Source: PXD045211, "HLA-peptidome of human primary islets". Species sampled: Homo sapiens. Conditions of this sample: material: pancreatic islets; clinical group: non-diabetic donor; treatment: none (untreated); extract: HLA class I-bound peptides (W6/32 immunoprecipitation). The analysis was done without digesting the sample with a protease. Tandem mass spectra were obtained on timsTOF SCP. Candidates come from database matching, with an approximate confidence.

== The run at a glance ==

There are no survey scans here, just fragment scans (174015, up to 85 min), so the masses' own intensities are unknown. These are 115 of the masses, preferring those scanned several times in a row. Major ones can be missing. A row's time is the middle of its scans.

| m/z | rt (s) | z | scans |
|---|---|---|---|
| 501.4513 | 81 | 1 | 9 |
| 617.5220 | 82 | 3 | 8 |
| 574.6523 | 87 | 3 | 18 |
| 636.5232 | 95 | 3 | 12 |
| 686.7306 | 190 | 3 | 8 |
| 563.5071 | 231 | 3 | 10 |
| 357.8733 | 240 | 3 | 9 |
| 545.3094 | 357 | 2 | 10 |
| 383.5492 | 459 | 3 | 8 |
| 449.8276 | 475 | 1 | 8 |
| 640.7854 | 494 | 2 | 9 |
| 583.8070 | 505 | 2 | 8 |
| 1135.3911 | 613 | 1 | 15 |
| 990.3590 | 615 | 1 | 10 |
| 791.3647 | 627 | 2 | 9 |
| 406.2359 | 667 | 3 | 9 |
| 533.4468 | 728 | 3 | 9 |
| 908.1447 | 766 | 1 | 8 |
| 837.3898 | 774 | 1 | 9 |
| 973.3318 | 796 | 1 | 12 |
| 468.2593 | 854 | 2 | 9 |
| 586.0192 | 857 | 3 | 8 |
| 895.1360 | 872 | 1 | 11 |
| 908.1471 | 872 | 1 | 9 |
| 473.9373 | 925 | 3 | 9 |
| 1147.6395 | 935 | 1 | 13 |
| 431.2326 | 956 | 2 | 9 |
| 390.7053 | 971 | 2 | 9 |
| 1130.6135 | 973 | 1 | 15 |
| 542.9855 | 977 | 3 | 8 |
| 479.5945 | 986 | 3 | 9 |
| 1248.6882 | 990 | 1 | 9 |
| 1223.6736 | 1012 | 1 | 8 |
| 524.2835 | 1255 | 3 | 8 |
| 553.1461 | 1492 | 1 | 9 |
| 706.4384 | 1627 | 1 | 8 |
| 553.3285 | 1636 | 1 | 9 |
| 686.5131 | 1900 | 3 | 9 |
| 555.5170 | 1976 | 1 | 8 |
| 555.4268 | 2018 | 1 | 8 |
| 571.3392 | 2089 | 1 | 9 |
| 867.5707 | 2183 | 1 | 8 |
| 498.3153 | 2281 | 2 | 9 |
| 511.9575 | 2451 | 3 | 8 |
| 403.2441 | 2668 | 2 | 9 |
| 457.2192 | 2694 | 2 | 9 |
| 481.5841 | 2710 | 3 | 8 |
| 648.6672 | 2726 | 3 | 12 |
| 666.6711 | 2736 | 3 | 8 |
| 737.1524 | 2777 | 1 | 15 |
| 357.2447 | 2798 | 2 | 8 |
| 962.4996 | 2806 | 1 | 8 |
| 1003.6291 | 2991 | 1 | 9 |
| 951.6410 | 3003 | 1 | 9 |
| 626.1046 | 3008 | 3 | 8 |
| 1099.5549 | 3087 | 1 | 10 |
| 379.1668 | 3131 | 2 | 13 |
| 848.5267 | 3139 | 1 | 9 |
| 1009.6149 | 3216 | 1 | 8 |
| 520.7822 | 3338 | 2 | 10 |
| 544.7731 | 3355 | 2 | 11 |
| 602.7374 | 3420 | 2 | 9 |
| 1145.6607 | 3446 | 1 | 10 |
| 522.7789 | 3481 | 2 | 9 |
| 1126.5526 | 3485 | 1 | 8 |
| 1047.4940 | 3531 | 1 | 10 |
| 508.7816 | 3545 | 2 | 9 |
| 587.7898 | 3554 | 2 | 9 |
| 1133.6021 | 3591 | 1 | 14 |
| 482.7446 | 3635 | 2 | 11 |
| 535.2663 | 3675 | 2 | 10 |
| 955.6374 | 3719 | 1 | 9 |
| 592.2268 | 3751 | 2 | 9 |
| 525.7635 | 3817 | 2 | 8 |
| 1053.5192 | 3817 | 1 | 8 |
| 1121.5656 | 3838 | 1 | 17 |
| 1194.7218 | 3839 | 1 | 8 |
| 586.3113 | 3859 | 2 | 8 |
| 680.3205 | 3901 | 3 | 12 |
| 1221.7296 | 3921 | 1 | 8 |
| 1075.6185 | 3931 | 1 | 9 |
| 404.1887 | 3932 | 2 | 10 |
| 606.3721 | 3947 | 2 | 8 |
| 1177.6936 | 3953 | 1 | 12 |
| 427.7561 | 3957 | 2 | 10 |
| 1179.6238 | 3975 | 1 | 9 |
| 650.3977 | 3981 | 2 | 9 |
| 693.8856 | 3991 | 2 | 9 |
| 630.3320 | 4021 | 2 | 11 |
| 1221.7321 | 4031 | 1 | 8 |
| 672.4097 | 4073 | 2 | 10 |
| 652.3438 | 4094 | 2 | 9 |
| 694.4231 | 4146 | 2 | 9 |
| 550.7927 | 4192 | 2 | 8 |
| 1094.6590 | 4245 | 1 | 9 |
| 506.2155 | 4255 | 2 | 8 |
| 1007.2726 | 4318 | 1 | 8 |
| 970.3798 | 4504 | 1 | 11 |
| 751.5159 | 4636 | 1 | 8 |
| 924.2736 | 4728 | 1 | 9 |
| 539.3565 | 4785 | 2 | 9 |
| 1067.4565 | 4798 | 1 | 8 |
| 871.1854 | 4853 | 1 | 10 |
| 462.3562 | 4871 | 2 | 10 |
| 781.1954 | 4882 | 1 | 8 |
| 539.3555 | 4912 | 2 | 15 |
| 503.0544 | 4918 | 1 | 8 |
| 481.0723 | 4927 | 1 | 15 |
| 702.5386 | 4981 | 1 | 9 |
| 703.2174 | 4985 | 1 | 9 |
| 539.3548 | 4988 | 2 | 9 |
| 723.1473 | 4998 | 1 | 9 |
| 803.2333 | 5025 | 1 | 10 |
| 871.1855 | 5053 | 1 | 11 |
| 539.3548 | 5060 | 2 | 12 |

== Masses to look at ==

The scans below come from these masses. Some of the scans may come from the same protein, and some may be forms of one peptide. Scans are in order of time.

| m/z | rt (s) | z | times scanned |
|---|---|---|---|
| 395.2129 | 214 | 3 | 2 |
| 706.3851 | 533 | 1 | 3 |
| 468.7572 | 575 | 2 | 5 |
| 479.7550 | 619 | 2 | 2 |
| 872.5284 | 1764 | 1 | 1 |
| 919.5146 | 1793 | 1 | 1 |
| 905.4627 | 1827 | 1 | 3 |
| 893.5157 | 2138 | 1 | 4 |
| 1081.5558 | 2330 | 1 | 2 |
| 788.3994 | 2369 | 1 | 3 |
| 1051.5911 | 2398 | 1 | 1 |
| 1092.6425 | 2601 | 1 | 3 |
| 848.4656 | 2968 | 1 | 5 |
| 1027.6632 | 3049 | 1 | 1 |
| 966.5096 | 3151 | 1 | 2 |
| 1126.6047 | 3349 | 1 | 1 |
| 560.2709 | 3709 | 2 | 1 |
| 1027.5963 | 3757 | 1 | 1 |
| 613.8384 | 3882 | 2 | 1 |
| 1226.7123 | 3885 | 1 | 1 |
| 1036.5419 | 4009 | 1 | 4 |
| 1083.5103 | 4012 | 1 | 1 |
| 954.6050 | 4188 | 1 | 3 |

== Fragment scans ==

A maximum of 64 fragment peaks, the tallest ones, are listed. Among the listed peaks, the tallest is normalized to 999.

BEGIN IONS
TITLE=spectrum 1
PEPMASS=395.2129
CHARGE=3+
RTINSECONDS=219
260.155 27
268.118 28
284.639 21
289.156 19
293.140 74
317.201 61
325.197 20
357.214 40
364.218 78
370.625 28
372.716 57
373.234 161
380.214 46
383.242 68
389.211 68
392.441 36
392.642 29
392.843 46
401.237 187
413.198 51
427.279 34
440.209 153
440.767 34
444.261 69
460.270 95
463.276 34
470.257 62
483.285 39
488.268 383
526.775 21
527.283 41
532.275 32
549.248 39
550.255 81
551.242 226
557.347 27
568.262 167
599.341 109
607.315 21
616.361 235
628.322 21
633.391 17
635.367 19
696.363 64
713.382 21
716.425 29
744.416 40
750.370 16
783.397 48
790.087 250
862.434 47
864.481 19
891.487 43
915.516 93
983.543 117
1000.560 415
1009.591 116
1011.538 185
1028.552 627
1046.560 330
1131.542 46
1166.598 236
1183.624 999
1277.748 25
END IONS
Peak identities: 293.140 = y2+ +HH; 440.209 = y3+ +F; 568.262 = y4+ +Q; 284.639 = y4++; 696.363 = y5+ +K; 783.397 = y6+ +S; 401.237 = b3+ +RMI; 488.268 = b4+ +S; 616.361 = b5+ +K; 744.416 = b6+ +Q; 372.716 = b6++; 891.487 = b7+ +F; 1028.552 = b8+ +H; 550.255 = y4-H2O+; 551.242 = y4-NH3+; 470.257 = b4-H2O+; 599.341 = b5-NH3+; 1011.538 = b8-NH3+; 260.155 = a2+; 373.234 = a3+; 460.270 = a4+; 716.425 = a6+; 1000.560 = a8+; 389.211 = p-H2O+++; 1183.624 = p+; 413.198 = internal QFH
Rank 1: RMISKQFHH - 99%
Source protein: Eukaryotic translation initiation factor 3 subunit C-like protein (EIF3CL, B5ME19) (or a close relative)

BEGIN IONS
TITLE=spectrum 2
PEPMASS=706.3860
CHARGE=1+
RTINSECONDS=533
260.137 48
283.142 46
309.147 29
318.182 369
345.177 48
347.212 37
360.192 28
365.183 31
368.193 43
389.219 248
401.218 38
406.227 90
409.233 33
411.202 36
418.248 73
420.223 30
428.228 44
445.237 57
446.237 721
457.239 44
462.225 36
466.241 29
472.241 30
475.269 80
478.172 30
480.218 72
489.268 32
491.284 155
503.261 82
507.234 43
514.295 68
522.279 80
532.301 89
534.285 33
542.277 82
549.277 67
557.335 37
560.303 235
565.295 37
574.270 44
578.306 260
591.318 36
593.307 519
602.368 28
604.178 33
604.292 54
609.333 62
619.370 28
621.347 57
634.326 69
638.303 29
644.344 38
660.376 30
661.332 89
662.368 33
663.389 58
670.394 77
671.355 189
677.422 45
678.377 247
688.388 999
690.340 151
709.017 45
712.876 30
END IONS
Peak identities: 593.307 = y7+; 318.182 = b3+ +LFG; 389.219 = b4+ +A; 446.237 = b5+ +G; 503.261 = b6+ +G; 428.228 = b5-H2O+; 542.277 = b7-H2O+; 418.248 = a5+; 475.269 = a6+; 688.388 = p-H2O+
Rank 1: LFGAGGGK - 98%
Source protein: Charged multivesicular body protein 4b (CHMP4B, Q9H444)

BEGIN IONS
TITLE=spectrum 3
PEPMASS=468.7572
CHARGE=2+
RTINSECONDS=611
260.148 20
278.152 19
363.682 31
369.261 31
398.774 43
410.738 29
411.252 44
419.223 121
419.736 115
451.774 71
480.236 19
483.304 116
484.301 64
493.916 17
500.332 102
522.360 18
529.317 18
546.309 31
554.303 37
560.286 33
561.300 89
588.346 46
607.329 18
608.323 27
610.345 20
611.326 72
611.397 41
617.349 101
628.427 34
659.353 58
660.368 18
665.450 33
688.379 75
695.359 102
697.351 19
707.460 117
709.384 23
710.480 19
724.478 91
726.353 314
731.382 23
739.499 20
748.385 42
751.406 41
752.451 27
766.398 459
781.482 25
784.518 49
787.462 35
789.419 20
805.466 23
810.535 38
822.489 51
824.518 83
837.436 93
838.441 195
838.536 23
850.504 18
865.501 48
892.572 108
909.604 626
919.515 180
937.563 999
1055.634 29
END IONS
Peak identities: 278.152 = y2+ +KM; 480.236 = y4+ +AM; 608.323 = y5+ +K; 695.359 = y6+ +S; 766.398 = y7+ +A; 837.436 = y8+ +A; 419.223 = y8++; 659.353 = b7+; 787.462 = b8+ +K; 260.148 = y2-H2O+; 748.385 = y7-H2O+
Rank 1: VAASKAMKM - 98%
Source protein: Eukaryotic translation initiation factor 3 subunit C-like protein (EIF3CL, B5ME19) (or a close relative)

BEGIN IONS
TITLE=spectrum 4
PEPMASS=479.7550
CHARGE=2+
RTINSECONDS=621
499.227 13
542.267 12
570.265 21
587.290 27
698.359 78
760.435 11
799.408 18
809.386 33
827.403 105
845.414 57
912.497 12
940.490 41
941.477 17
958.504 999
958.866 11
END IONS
Peak identities: 760.435 = y7+; 499.227 = b5+; 570.265 = b6+ +A; 698.359 = b7+ +K; 827.403 = b8+ +E; 809.386 = b8-H2O+; 542.267 = a6+; 799.408 = a8+; 958.504 = p+
Rank 1: [Gln->pyro-Glu]-QSSGRAKEL - 99%
Source protein: Eukaryotic translation initiation factor 3 subunit C-like protein (EIF3CL, B5ME19) (or a close relative)

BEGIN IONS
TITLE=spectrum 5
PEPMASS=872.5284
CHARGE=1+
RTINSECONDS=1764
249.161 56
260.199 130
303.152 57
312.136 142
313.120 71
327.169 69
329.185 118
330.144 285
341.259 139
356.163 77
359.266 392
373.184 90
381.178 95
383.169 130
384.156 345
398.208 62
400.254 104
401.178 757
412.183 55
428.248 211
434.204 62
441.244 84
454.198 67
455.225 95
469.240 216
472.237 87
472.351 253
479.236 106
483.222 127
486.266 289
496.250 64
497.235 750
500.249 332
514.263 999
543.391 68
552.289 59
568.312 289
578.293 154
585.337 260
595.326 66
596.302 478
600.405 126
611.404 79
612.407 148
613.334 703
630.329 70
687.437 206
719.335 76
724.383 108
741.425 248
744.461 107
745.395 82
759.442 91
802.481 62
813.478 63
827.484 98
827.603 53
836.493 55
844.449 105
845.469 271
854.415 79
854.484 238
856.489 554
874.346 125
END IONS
Peak identities: 260.199 = y2+ +KL; 359.266 = y3+ +V; 472.351 = y4+ +I; 543.391 = y5+ +A; 600.405 = y6+ +G; 687.437 = y7+ +S; 330.144 = b4+; 401.178 = b5+ +A; 514.263 = b6+ +I; 613.334 = b7+ +V; 741.425 = b8+ +K; 341.259 = y3-H2O+; 312.136 = b4-H2O+; 313.120 = b4-NH3+; 383.169 = b5-H2O+; 384.156 = b5-NH3+; 496.250 = b6-H2O+; 497.235 = b6-NH3+; 595.326 = b7-H2O+; 596.302 = b7-NH3+; 724.383 = b8-NH3+; 373.184 = a5+; 486.266 = a6+; 585.337 = a7+; 329.185 = internal SGAI
Rank 1: ANSGAIVKL - 98%
Source protein: Spectrin alpha chain, non-erythrocytic 1 (SPTAN1, Q13813)

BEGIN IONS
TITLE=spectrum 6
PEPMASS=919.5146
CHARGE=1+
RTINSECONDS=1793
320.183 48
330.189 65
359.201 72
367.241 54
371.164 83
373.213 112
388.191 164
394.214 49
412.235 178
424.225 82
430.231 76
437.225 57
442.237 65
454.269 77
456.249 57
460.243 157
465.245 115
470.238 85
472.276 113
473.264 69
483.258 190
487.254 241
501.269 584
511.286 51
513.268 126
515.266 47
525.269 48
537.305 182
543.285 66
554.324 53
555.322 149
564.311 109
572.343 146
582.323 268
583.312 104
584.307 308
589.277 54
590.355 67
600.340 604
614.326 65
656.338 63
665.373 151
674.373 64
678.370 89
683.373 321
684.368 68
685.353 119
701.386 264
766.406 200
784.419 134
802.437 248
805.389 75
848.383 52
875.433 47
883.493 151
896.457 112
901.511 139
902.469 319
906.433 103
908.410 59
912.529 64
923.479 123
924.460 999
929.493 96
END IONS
Peak identities: 320.183 = y3+ +TTV; 678.370 = y7+; 430.231 = b4+; 501.269 = b5+ +A; 600.340 = b6+ +V; 701.386 = b7+ +T; 802.437 = b8+ +T; 472.276 = y5-H2O+; 483.258 = b5-H2O+; 582.323 = b6-H2O+; 583.312 = b6-NH3+; 683.373 = b7-H2O+; 784.419 = b8-H2O+; 572.343 = a6+; 901.511 = p-H2O+; 373.213 = internal TAVT; 388.191 = internal QSTA; 684.368 = b7-H2O+ M+1
Rank 1: IQSTAVTTV - 99%
Source protein: Aminoacyl tRNA synthase complex-interacting multifunctional protein 1 (AIMP1, Q12904)

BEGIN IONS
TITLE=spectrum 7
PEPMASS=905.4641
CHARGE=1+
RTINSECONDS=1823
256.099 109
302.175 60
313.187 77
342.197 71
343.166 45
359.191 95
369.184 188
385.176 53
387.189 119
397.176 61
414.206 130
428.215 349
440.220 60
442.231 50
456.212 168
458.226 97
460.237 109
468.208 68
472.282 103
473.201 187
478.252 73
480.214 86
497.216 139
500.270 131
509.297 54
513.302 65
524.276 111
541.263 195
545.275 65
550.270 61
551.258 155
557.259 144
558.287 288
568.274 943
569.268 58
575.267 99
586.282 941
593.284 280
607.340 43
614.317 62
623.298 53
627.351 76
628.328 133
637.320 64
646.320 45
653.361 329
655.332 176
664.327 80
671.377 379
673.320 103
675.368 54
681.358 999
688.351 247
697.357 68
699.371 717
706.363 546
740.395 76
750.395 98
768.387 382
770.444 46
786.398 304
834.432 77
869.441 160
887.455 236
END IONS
Peak identities: 478.252 = y5+; 593.284 = y6+ +D; 706.363 = y7+ +I; 834.432 = y8+ +Q; 313.187 = b3+ +AQI; 428.215 = b4+ +D; 586.282 = b6+ +GT; 699.371 = b7+ +L; 786.398 = b8+ +S; 302.175 = y3-H2O+; 460.237 = y5-H2O+; 575.267 = y6-H2O+; 688.351 = y7-H2O+; 468.208 = b5-NH3+; 568.274 = b6-H2O+; 569.268 = b6-NH3+; 681.358 = b7-H2O+; 768.387 = b8-H2O+; 558.287 = a6+; 671.377 = a7+; 887.455 = p-H2O+; 359.191 = internal GTLS; 387.189 = internal IDGT; 414.206 = internal QIDG
Rank 1: AQIDGTLST - 99%
Source protein: Charged multivesicular body protein 4b (CHMP4B, Q9H444) (or a close relative)

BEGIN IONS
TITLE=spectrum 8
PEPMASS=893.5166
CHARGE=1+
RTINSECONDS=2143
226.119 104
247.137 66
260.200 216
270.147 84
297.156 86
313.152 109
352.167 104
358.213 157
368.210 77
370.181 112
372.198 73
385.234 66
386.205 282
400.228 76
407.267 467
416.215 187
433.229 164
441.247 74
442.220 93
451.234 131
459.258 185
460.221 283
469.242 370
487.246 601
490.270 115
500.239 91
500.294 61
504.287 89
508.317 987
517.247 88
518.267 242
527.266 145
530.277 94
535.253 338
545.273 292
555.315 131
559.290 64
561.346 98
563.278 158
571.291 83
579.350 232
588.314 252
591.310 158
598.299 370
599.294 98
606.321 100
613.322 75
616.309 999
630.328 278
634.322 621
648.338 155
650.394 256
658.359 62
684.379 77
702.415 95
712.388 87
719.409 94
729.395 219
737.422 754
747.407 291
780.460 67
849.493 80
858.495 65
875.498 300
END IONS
Peak identities: 260.200 = y2+ +LK; 407.267 = y3+ +F; 508.317 = y4+ +T; 579.350 = y5+ +A; 650.394 = y6+ +A; 737.422 = y7+ +S; 386.205 = b5+; 487.246 = b6+ +T; 634.322 = b7+ +F; 747.407 = b8+ +L; 561.346 = y5-H2O+; 719.409 = y7-H2O+; 297.156 = b4-H2O+; 469.242 = b6-H2O+; 616.309 = b7-H2O+; 729.395 = b8-H2O+; 358.213 = a5+; 459.258 = a6+; 606.321 = a7+; 875.498 = p-H2O+
Rank 1: GVSAATFLK - 99%
Source protein: Eukaryotic translation initiation factor 3 subunit C-like protein (EIF3CL, B5ME19) (or a close relative)

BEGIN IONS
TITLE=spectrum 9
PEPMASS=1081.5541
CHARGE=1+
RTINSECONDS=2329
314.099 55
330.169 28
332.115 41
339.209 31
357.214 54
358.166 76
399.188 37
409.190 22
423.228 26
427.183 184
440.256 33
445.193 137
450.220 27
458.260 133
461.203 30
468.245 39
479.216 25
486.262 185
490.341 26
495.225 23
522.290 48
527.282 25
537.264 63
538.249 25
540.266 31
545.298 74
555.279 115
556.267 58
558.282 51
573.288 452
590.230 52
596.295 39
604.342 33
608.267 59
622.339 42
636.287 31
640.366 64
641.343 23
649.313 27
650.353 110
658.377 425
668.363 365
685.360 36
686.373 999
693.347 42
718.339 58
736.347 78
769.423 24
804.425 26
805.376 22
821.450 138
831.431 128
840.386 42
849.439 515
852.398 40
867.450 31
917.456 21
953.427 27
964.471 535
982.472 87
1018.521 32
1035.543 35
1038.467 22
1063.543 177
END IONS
Peak identities: 596.295 = y5+; 357.214 = b3+ +KLD; 486.262 = b4+ +E; 573.288 = b5+ +S; 686.373 = b6+ +I; 849.439 = b7+ +Y; 964.471 = b8+ +D; 468.245 = b4-H2O+; 555.279 = b5-H2O+; 556.267 = b5-NH3+; 668.363 = b6-H2O+; 831.431 = b7-H2O+; 458.260 = a4+; 545.298 = a5+; 658.377 = a6+; 821.450 = a7+; 1063.543 = p-H2O+; 314.099 = internal DES-H2O; 330.169 = internal ESI; 332.115 = internal DES; 358.166 = internal LDE; 445.193 = internal LDES; 479.216 = internal SIYD
Rank 1: KLDESIYDV - 99%
Source protein: Striatin-3 (STRN3, Q13033)

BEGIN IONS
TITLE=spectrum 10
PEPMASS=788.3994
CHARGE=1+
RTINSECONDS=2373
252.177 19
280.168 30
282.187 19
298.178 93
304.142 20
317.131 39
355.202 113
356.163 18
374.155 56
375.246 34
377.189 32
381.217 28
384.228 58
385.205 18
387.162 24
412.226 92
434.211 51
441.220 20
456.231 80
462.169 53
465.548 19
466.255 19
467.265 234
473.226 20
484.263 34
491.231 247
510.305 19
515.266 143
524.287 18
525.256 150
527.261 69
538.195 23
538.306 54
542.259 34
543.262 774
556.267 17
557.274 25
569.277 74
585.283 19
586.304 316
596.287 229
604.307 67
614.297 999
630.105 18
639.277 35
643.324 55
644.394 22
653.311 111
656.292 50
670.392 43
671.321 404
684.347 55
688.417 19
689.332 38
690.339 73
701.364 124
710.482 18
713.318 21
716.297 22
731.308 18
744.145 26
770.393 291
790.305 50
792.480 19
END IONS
Peak identities: 377.189 = y4+; 434.211 = y5+ +G; 491.231 = y6+ +G; 604.307 = y7+ +I; 701.364 = y8+ +P; 298.178 = b3+ +SPI; 355.202 = b4+ +G; 412.226 = b5+ +G; 543.262 = b6+ +M; 614.297 = b7+ +A; 671.321 = b8+ +G; 525.256 = b6-H2O+; 596.287 = b7-H2O+; 653.311 = b8-H2O+; 384.228 = a5+; 515.266 = a6+; 586.304 = a7+; 643.324 = a8+; 770.393 = p-H2O+; 317.131 = internal GGMA; 456.231 = internal PIGGM; 527.261 = internal PIGGMA
Rank 1: SPIGGMAGV - 99%
Source protein: MICAL-like protein 2 (MICALL2, Q8IY33)

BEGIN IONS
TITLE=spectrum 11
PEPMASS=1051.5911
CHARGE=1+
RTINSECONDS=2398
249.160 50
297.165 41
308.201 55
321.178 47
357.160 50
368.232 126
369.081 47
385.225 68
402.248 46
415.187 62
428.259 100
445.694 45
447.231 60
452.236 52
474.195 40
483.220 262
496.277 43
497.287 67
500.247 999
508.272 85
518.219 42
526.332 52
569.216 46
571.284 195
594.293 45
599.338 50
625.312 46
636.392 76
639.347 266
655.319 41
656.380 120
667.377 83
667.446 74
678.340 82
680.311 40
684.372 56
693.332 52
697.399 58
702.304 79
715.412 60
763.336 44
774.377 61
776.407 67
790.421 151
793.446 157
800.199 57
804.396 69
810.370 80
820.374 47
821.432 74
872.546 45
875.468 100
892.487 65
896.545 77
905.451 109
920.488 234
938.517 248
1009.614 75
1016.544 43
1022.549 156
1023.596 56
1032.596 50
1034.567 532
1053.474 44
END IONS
Peak identities: 368.232 = y3+ +HVL; 667.377 = y6+ +DAI; 385.225 = b3+ +RLD; 500.247 = b4+ +D; 571.284 = b5+ +A; 684.372 = b6+ +I; 821.432 = b7+ +H; 920.488 = b8+ +V; 483.220 = b4-NH3+; 804.396 = b7-NH3+; 656.380 = a6+; 793.446 = a7+; 1034.567 = p-NH3+; 415.187 = internal LDDA
Rank 1: RLDDAIHVL - 99%
Source protein: Transcription factor 4 (TCF4, P15884) (or a close relative)

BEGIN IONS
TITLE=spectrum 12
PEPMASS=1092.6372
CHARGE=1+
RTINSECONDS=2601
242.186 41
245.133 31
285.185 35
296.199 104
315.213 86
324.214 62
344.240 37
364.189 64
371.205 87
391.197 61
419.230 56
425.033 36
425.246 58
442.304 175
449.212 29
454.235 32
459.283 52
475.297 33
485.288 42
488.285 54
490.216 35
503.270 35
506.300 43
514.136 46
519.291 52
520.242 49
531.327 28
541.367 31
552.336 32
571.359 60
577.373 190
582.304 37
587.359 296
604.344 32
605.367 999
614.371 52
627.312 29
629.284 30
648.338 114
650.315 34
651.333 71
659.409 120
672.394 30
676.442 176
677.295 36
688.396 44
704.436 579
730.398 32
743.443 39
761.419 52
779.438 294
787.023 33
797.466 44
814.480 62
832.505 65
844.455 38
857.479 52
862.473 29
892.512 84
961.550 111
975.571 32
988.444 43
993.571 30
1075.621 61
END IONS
Peak identities: 488.285 = y4+; 651.333 = y5+ +Y; 779.438 = y6+ +K; 892.512 = y7+ +L; 993.571 = y8+ +T; 442.304 = b4+; 605.367 = b5+ +Y; 704.436 = b6+ +V; 832.505 = b7+ +Q; 961.550 = b8+ +E; 761.419 = y6-H2O+; 975.571 = y8-H2O+; 587.359 = b5-H2O+; 814.480 = b7-H2O+; 577.373 = a5+; 676.442 = a6+; 1075.621 = p-NH3+; 242.186 = internal LK; 391.197 = internal YVQ; 506.300 = internal TLKY; 519.291 = internal KYVQ; 520.242 = internal YVQE
Rank 1: VTLKYVQEL - 99%
Source protein: von Willebrand factor A domain-containing protein 5A (VWA5A, O00534)

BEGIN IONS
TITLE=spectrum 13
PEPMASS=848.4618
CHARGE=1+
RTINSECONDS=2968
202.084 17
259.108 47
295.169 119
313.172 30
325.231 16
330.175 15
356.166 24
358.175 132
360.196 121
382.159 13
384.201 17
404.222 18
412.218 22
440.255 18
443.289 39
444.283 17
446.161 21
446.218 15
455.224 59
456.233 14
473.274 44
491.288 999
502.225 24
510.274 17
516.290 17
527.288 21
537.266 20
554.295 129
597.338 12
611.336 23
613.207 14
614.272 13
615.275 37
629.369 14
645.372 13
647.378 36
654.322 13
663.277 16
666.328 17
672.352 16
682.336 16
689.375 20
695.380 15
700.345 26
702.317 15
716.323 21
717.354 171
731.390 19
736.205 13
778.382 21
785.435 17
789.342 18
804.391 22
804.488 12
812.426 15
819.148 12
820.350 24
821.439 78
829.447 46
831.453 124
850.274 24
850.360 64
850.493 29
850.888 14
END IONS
Peak identities: 295.169 = y2+ +YL; 491.288 = y4+ +PV; 647.378 = y6+ +GV; 202.084 = b2+ +NS; 259.108 = b3+ +G; 358.175 = b4+ +V; 455.224 = b5+ +P; 554.295 = b6+ +V; 717.354 = b7+ +Y; 473.274 = y4-H2O+; 537.266 = b6-NH3+; 700.345 = b7-NH3+; 330.175 = a4+; 831.453 = p-NH3+; 360.196 = internal PVY; 456.233 = b5+ M+1
Rank 1: NSGVPVYL - 99%
Source protein: Microprocessor complex subunit DGCR8 (DGCR8, Q8WYQ5)

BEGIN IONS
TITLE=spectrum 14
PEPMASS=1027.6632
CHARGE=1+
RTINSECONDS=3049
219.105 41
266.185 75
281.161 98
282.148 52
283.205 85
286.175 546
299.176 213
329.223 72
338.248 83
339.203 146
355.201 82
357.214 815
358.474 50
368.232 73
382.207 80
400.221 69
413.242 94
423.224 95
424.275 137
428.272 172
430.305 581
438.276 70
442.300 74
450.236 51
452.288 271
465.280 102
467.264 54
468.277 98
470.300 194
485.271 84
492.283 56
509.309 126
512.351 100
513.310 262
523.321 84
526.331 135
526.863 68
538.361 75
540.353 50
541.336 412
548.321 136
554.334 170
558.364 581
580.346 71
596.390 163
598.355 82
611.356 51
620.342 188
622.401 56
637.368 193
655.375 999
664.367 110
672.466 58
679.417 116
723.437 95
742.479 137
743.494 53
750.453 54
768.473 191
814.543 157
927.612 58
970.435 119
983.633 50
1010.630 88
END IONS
Peak identities: 430.305 = y4+; 558.364 = y5+ +Q; 742.479 = y7+ +AI; 286.175 = b3+ +TLA; 357.214 = b4+ +A; 470.300 = b5+ +I; 598.355 = b6+ +Q; 655.375 = b7+ +G; 768.473 = b8+ +L; 541.336 = y5-NH3+; 452.288 = b5-H2O+; 580.346 = b6-H2O+; 637.368 = b7-H2O+; 750.453 = b8-H2O+; 329.223 = a4+; 442.300 = a5+; 1010.630 = p-NH3+; 299.176 = internal IQG; 743.494 = y7+ M+1
Rank 1: TLAAIQGLLK - 99%
Source protein: Spectrin alpha chain, non-erythrocytic 1 (SPTAN1, Q13813)

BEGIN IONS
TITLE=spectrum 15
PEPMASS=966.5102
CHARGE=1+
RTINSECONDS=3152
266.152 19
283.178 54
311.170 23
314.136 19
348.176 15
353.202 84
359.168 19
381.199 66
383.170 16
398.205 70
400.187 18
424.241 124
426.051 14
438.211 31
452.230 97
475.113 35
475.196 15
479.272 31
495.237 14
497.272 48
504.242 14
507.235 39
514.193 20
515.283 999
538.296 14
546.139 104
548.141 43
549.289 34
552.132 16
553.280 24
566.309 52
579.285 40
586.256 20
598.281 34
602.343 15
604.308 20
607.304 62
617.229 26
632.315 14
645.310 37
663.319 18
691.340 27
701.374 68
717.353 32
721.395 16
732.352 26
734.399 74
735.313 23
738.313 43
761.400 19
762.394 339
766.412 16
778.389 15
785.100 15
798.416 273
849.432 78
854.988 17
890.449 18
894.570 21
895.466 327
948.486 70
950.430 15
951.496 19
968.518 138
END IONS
Peak identities: 515.283 = y6+; 701.374 = y7+ +W; 798.416 = y8+ +P; 895.466 = y9+ +P; 266.152 = b3+ +APP; 452.230 = b4+ +W; 549.289 = b5+ +P; 663.319 = b7+ +GG; 762.394 = b8+ +V; 849.432 = b9+ +S; 497.272 = y6-H2O+; 645.310 = b7-H2O+; 424.241 = a4+; 734.399 = a8+; 948.486 = p-H2O+; 311.170 = internal PGGV; 381.199 = internal PPW; 398.205 = internal PGGVS; 438.211 = internal PWPG; 495.237 = internal PWPGG
Rank 1: APPWPGGVSV - 99%
Source protein: Rab-like protein 6 (RABL6, Q3YEC7)

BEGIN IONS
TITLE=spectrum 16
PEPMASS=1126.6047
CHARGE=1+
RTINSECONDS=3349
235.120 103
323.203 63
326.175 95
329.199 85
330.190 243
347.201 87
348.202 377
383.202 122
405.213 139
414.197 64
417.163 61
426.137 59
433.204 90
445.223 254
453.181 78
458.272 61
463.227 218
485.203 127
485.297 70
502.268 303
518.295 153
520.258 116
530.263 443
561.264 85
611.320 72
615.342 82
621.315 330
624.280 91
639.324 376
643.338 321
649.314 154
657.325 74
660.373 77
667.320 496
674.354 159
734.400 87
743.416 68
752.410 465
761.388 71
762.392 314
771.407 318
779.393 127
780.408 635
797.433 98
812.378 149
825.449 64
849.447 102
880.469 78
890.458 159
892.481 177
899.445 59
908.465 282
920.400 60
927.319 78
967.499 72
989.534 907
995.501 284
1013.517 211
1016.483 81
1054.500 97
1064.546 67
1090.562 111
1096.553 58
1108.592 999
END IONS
Peak identities: 347.201 = y3+ +QSL; 779.393 = y7+; 892.481 = y8+ +I; 989.534 = y9+ +P; 235.120 = b2+ +HP; 348.202 = b3+ +I; 463.227 = b4+ +D; 520.258 = b5+ +G; 667.320 = b6+ +F; 780.408 = b7+ +L; 908.465 = b8+ +Q; 995.501 = b9+ +S; 761.388 = y7-H2O+; 649.314 = b6-H2O+; 762.392 = b7-H2O+; 890.458 = b8-H2O+; 639.324 = a6+; 752.410 = a7+; 880.469 = a8+; 967.499 = a9+; 1108.592 = p-H2O+; 326.175 = internal PID; 433.204 = internal IDGF; 530.263 = internal PIDGF; 643.338 = internal PIDGFL
Rank 1: HPIDGFLQSL - 99%
Source protein: Lathosterol oxidase (SC5D, O75845)

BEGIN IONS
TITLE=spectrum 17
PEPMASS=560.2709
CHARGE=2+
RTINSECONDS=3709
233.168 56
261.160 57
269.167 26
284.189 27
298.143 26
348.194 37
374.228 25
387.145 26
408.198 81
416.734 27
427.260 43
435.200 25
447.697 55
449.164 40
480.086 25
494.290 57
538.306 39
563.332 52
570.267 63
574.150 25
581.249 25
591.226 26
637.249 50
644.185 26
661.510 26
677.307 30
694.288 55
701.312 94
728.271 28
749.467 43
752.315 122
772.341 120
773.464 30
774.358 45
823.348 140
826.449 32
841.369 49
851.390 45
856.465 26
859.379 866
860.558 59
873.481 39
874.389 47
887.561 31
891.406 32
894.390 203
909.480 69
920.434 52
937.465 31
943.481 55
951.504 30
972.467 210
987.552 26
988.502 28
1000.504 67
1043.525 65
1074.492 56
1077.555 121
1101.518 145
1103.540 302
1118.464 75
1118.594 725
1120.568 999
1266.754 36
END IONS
Peak identities: 269.167 = y2+ +HL; 570.267 = y4+ +DW; 701.312 = y5+ +M; 772.341 = y6+ +A; 859.379 = y7+ +S; 972.467 = y8+ +L; 261.160 = b2+ +FL; 348.194 = b3+ +S; 851.390 = b7+; 841.369 = y7-H2O+; 233.168 = a2+
Rank 1: FLSAMDWHL - 99%
Source protein: Protein CNPPD1 (CNPPD1, Q9BV87)

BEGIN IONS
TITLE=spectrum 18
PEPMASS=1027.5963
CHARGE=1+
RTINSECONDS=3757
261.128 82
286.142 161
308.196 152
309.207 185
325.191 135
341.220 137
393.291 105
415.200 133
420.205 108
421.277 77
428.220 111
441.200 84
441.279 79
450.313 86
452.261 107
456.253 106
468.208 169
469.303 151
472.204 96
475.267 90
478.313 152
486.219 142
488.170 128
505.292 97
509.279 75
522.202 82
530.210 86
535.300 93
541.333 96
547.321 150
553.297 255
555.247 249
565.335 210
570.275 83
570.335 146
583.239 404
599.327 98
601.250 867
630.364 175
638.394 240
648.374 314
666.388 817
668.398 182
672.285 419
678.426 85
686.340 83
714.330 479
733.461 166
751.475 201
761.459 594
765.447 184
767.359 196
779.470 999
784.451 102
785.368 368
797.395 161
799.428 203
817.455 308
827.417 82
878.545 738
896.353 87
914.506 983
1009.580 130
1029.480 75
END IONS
Peak identities: 817.455 = y8+; 914.506 = y9+ +P; 308.196 = b3+ +LPP; 421.277 = b4+ +L; 478.313 = b5+ +G; 565.335 = b6+ +S; 666.388 = b7+ +T; 779.470 = b8+ +I; 878.545 = b9+ +V; 799.428 = y8-H2O+; 547.321 = b6-H2O+; 648.374 = b7-H2O+; 761.459 = b8-H2O+; 393.291 = a4+; 450.313 = a5+; 638.394 = a7+; 751.475 = a8+; 1009.580 = p-H2O+; 456.253 = internal PLGST; 553.297 = internal PPLGST
Rank 1: LPPLGSTIVM - 98%
Source protein: Protein strawberry notch homolog 1 (SBNO1, A3KN83)

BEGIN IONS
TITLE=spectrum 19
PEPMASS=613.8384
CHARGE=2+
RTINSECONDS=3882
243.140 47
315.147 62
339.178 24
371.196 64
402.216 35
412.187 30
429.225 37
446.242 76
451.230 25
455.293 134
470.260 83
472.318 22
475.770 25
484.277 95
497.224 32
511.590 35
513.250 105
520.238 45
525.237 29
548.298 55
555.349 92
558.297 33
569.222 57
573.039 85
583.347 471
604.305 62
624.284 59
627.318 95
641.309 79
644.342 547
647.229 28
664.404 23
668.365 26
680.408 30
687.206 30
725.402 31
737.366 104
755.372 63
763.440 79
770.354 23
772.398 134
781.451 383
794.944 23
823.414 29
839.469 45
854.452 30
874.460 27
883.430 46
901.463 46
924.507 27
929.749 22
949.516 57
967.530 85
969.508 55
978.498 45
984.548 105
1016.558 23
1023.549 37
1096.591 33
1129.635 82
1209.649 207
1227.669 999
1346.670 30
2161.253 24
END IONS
Peak identities: 446.242 = y3+ +WQL; 644.342 = y5+ +PT; 772.398 = y6+ +Q; 455.293 = b4+; 583.347 = b5+ +Q; 680.408 = b6+ +P; 781.451 = b7+ +T; 967.530 = b8+ +W; 243.140 = y2-NH3+; 627.318 = y5-NH3+; 755.372 = y6-NH3+; 883.430 = y7-H2O+; 763.440 = b7-H2O+; 949.516 = b8-H2O+; 555.349 = a5+; 315.147 = internal WQ; 371.196 = internal LEQ; 484.277 = internal LLEQ; 513.250 = internal QPTW
Rank 1: VLLEQPTWQL - 90%
Source protein: Protein CNPPD1 (CNPPD1, Q9BV87)

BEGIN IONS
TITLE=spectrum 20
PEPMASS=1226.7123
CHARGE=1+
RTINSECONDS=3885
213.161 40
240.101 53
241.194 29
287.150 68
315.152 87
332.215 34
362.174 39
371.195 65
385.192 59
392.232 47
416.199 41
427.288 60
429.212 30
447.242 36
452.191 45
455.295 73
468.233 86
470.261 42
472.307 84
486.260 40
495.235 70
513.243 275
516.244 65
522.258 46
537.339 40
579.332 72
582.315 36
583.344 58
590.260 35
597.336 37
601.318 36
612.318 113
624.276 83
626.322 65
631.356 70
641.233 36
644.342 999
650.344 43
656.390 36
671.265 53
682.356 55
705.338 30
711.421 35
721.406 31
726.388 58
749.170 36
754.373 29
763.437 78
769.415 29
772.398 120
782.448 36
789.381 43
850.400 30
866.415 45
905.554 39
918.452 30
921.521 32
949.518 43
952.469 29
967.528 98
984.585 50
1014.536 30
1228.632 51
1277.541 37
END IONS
The same neutral mass as scan 19, in a different charge state and at about the same time. Shared peaks include that scan's b4+, b5+, b8+, y5+ and y6+.
Peak identities: 644.342 = y5+; 772.398 = y6+ +Q; 1014.536 = y8+ +LE; 213.161 = b2+ +VL; 455.295 = b4+ +LE; 583.344 = b5+ +Q; 967.528 = b8+ +PTW; 626.322 = y5-H2O+; 754.373 = y6-H2O+; 763.437 = b7-H2O+; 949.518 = b8-H2O+; 427.288 = a4+; 371.195 = internal LEQ; 385.192 = internal PTW; 416.199 = internal TWQ; 513.243 = internal QPTW
Rank 1: VLLEQPTWQL - 90%
Source protein: Protein CNPPD1 (CNPPD1, Q9BV87)

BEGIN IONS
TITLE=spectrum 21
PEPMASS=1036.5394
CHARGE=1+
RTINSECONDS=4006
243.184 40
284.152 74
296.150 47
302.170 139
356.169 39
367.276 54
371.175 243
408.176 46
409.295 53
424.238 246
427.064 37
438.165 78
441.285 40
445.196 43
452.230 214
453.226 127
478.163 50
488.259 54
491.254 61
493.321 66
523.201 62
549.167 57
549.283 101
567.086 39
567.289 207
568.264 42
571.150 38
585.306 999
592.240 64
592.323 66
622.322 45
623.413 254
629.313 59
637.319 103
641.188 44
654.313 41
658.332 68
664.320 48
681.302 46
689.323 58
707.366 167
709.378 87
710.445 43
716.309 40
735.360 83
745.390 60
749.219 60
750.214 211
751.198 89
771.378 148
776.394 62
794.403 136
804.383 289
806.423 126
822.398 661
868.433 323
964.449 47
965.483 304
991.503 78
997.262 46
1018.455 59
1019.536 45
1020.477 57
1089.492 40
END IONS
Peak identities: 302.170 = y3+ +SPV; 488.259 = y4+ +W; 585.306 = y5+ +P; 771.378 = y6+ +W; 868.433 = y7+ +P; 965.483 = y8+ +P; 452.230 = b4+; 549.283 = b5+ +P; 735.360 = b6+ +W; 822.398 = b7+ +S; 567.289 = y5-H2O+; 804.383 = b7-H2O+; 424.238 = a4+; 707.366 = a6+; 794.403 = a7+; 371.175 = internal PWS; 654.313 = internal PWPWS; 664.320 = internal PPWPW; 453.226 = b4+ M+1
Rank 1: APPWPWSPV - 99%
Source protein: Protein CNPPD1 (CNPPD1, Q9BV87)

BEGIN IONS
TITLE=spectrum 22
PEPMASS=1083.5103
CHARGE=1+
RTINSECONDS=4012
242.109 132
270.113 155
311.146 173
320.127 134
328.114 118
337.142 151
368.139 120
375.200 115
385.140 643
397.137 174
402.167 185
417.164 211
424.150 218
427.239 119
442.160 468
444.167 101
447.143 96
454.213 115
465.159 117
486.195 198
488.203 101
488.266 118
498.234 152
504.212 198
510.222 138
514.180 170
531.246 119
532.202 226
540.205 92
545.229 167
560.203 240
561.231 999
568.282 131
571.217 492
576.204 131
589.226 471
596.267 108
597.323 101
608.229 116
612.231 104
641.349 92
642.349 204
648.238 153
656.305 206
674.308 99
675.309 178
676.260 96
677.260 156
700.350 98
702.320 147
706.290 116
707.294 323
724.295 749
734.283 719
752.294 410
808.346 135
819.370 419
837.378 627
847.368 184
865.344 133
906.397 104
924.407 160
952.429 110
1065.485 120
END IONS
Peak identities: 642.349 = y5+; 270.113 = b3+ +GPD; 385.140 = b4+ +D; 442.160 = b5+ +G; 589.226 = b6+ +F; 752.294 = b7+ +Y; 865.344 = b8+ +L; 952.429 = b9+ +S; 424.150 = b5-H2O+; 571.217 = b6-H2O+; 734.283 = b7-H2O+; 847.368 = b8-H2O+; 242.109 = a3+; 561.231 = a6+; 724.295 = a7+; 837.378 = a8+; 924.407 = a9+; 1065.485 = p-H2O+; 320.127 = internal DGF; 328.114 = internal PDD; 532.202 = internal PDDGF
Rank 1: GPDDGFYLSL - 98%
Source protein: Protein strawberry notch homolog 1 (SBNO1, A3KN83)

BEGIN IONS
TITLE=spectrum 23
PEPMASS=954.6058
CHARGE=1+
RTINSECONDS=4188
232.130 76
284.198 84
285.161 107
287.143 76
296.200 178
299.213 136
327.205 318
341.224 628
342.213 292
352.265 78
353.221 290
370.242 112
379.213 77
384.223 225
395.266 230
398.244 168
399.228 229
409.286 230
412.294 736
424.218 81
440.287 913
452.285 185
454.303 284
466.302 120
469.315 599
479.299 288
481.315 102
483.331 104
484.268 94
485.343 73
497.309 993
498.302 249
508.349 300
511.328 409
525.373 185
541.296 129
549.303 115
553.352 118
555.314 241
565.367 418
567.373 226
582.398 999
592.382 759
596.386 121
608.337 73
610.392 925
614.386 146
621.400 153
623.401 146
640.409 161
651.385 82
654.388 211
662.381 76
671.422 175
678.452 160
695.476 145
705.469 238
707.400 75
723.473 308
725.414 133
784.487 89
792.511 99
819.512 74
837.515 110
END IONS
Peak identities: 232.130 = y2+ +NV; 614.386 = y6+; 671.422 = y7+ +G; 784.487 = y8+ +I; 284.198 = b3+ +GLI; 341.224 = b4+ +G; 440.287 = b5+ +V; 497.309 = b6+ +G; 610.392 = b7+ +L; 723.473 = b8+ +I; 837.515 = b9+ +N; 327.205 = y3-H2O+; 498.302 = y5-NH3+; 654.388 = y7-NH3+; 479.299 = b6-H2O+; 592.382 = b7-H2O+; 705.469 = b8-H2O+; 819.512 = b9-H2O+; 412.294 = a5+; 469.315 = a6+; 582.398 = a7+; 695.476 = a8+; 398.244 = internal GLIN
Rank 1: GLIGVGLINV - 99%
Source protein: Protein strawberry notch homolog 1 (SBNO1, A3KN83)

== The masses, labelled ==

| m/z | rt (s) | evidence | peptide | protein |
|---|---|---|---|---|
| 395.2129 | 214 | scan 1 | RMISKQFHH | EIF3CL (or a close relative) |
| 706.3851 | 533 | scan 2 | LFGAGGGK | CHMP4B |
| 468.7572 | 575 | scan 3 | VAASKAMKM | EIF3CL (or a close relative) |
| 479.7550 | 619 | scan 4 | [Gln->pyro-Glu]-QSSGRAKEL | EIF3CL (or a close relative) |
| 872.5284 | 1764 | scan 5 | ANSGAIVKL | SPTAN1 |
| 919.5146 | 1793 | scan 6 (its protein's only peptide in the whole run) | IQSTAVTTV | AIMP1 (rests on one peptide) |
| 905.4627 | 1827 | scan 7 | AQIDGTLST | CHMP4B (or a close relative) |
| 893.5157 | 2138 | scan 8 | GVSAATFLK | EIF3CL (or a close relative) |
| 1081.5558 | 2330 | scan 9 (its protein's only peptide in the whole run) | KLDESIYDV | STRN3 (rests on one peptide) |
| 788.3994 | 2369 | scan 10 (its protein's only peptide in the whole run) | SPIGGMAGV | MICALL2 (rests on one peptide) |
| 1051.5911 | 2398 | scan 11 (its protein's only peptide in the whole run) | RLDDAIHVL | TCF4 (or a close relative) (rests on one peptide) |
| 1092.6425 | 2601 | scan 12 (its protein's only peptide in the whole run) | VTLKYVQEL | VWA5A (rests on one peptide) |
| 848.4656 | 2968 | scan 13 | NSGVPVYL | DGCR8 |
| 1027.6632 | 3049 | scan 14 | TLAAIQGLLK | SPTAN1 |
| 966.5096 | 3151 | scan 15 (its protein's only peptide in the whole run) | APPWPGGVSV | RABL6 (rests on one peptide) |
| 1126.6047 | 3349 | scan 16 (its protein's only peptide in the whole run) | HPIDGFLQSL | SC5D (rests on one peptide) |
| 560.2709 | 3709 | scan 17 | FLSAMDWHL | CNPPD1 |
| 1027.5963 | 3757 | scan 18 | LPPLGSTIVM | SBNO1 |
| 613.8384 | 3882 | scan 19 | VLLEQPTWQL | CNPPD1 |
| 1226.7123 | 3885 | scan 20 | VLLEQPTWQL | CNPPD1 |
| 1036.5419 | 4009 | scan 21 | APPWPWSPV | CNPPD1 |
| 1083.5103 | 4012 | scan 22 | GPDDGFYLSL | SBNO1 |
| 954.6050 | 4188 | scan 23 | GLIGVGLINV | SBNO1 |

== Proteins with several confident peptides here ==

- Scans 1, 3, 4 and 8: 4 peptides of Eukaryotic translation initiation factor 3 subunit C-like protein (EIF3CL, B5ME19). These scans cover residues 190-198, 638-646, 709-717 and 739-747 of its 914 residues. Each could also come from a close relative.
- Scans 2 and 7: 2 peptides of Charged multivesicular body protein 4b (CHMP4B, Q9H444). These scans cover residues 7-14 and 80-88 of its 224 residues. 1 of the peptides could also come from a close relative.
- Scans 5 and 14: 2 peptides of Spectrin alpha chain, non-erythrocytic 1 (SPTAN1, Q13813). These scans cover residues 94-102 and 1901-1910 of its 2472 residues.
- Scans 17, 19, 20 and 21: 3 peptides of Protein CNPPD1 (CNPPD1, Q9BV87). These scans cover residues 166-174, 210-219 and 374-382 of its 410 residues.
- Scans 18, 22 and 23: 3 peptides of Protein strawberry notch homolog 1 (SBNO1, A3KN83). These scans cover residues 96-105, 1078-1087 and 1200-1209 of its 1393 residues.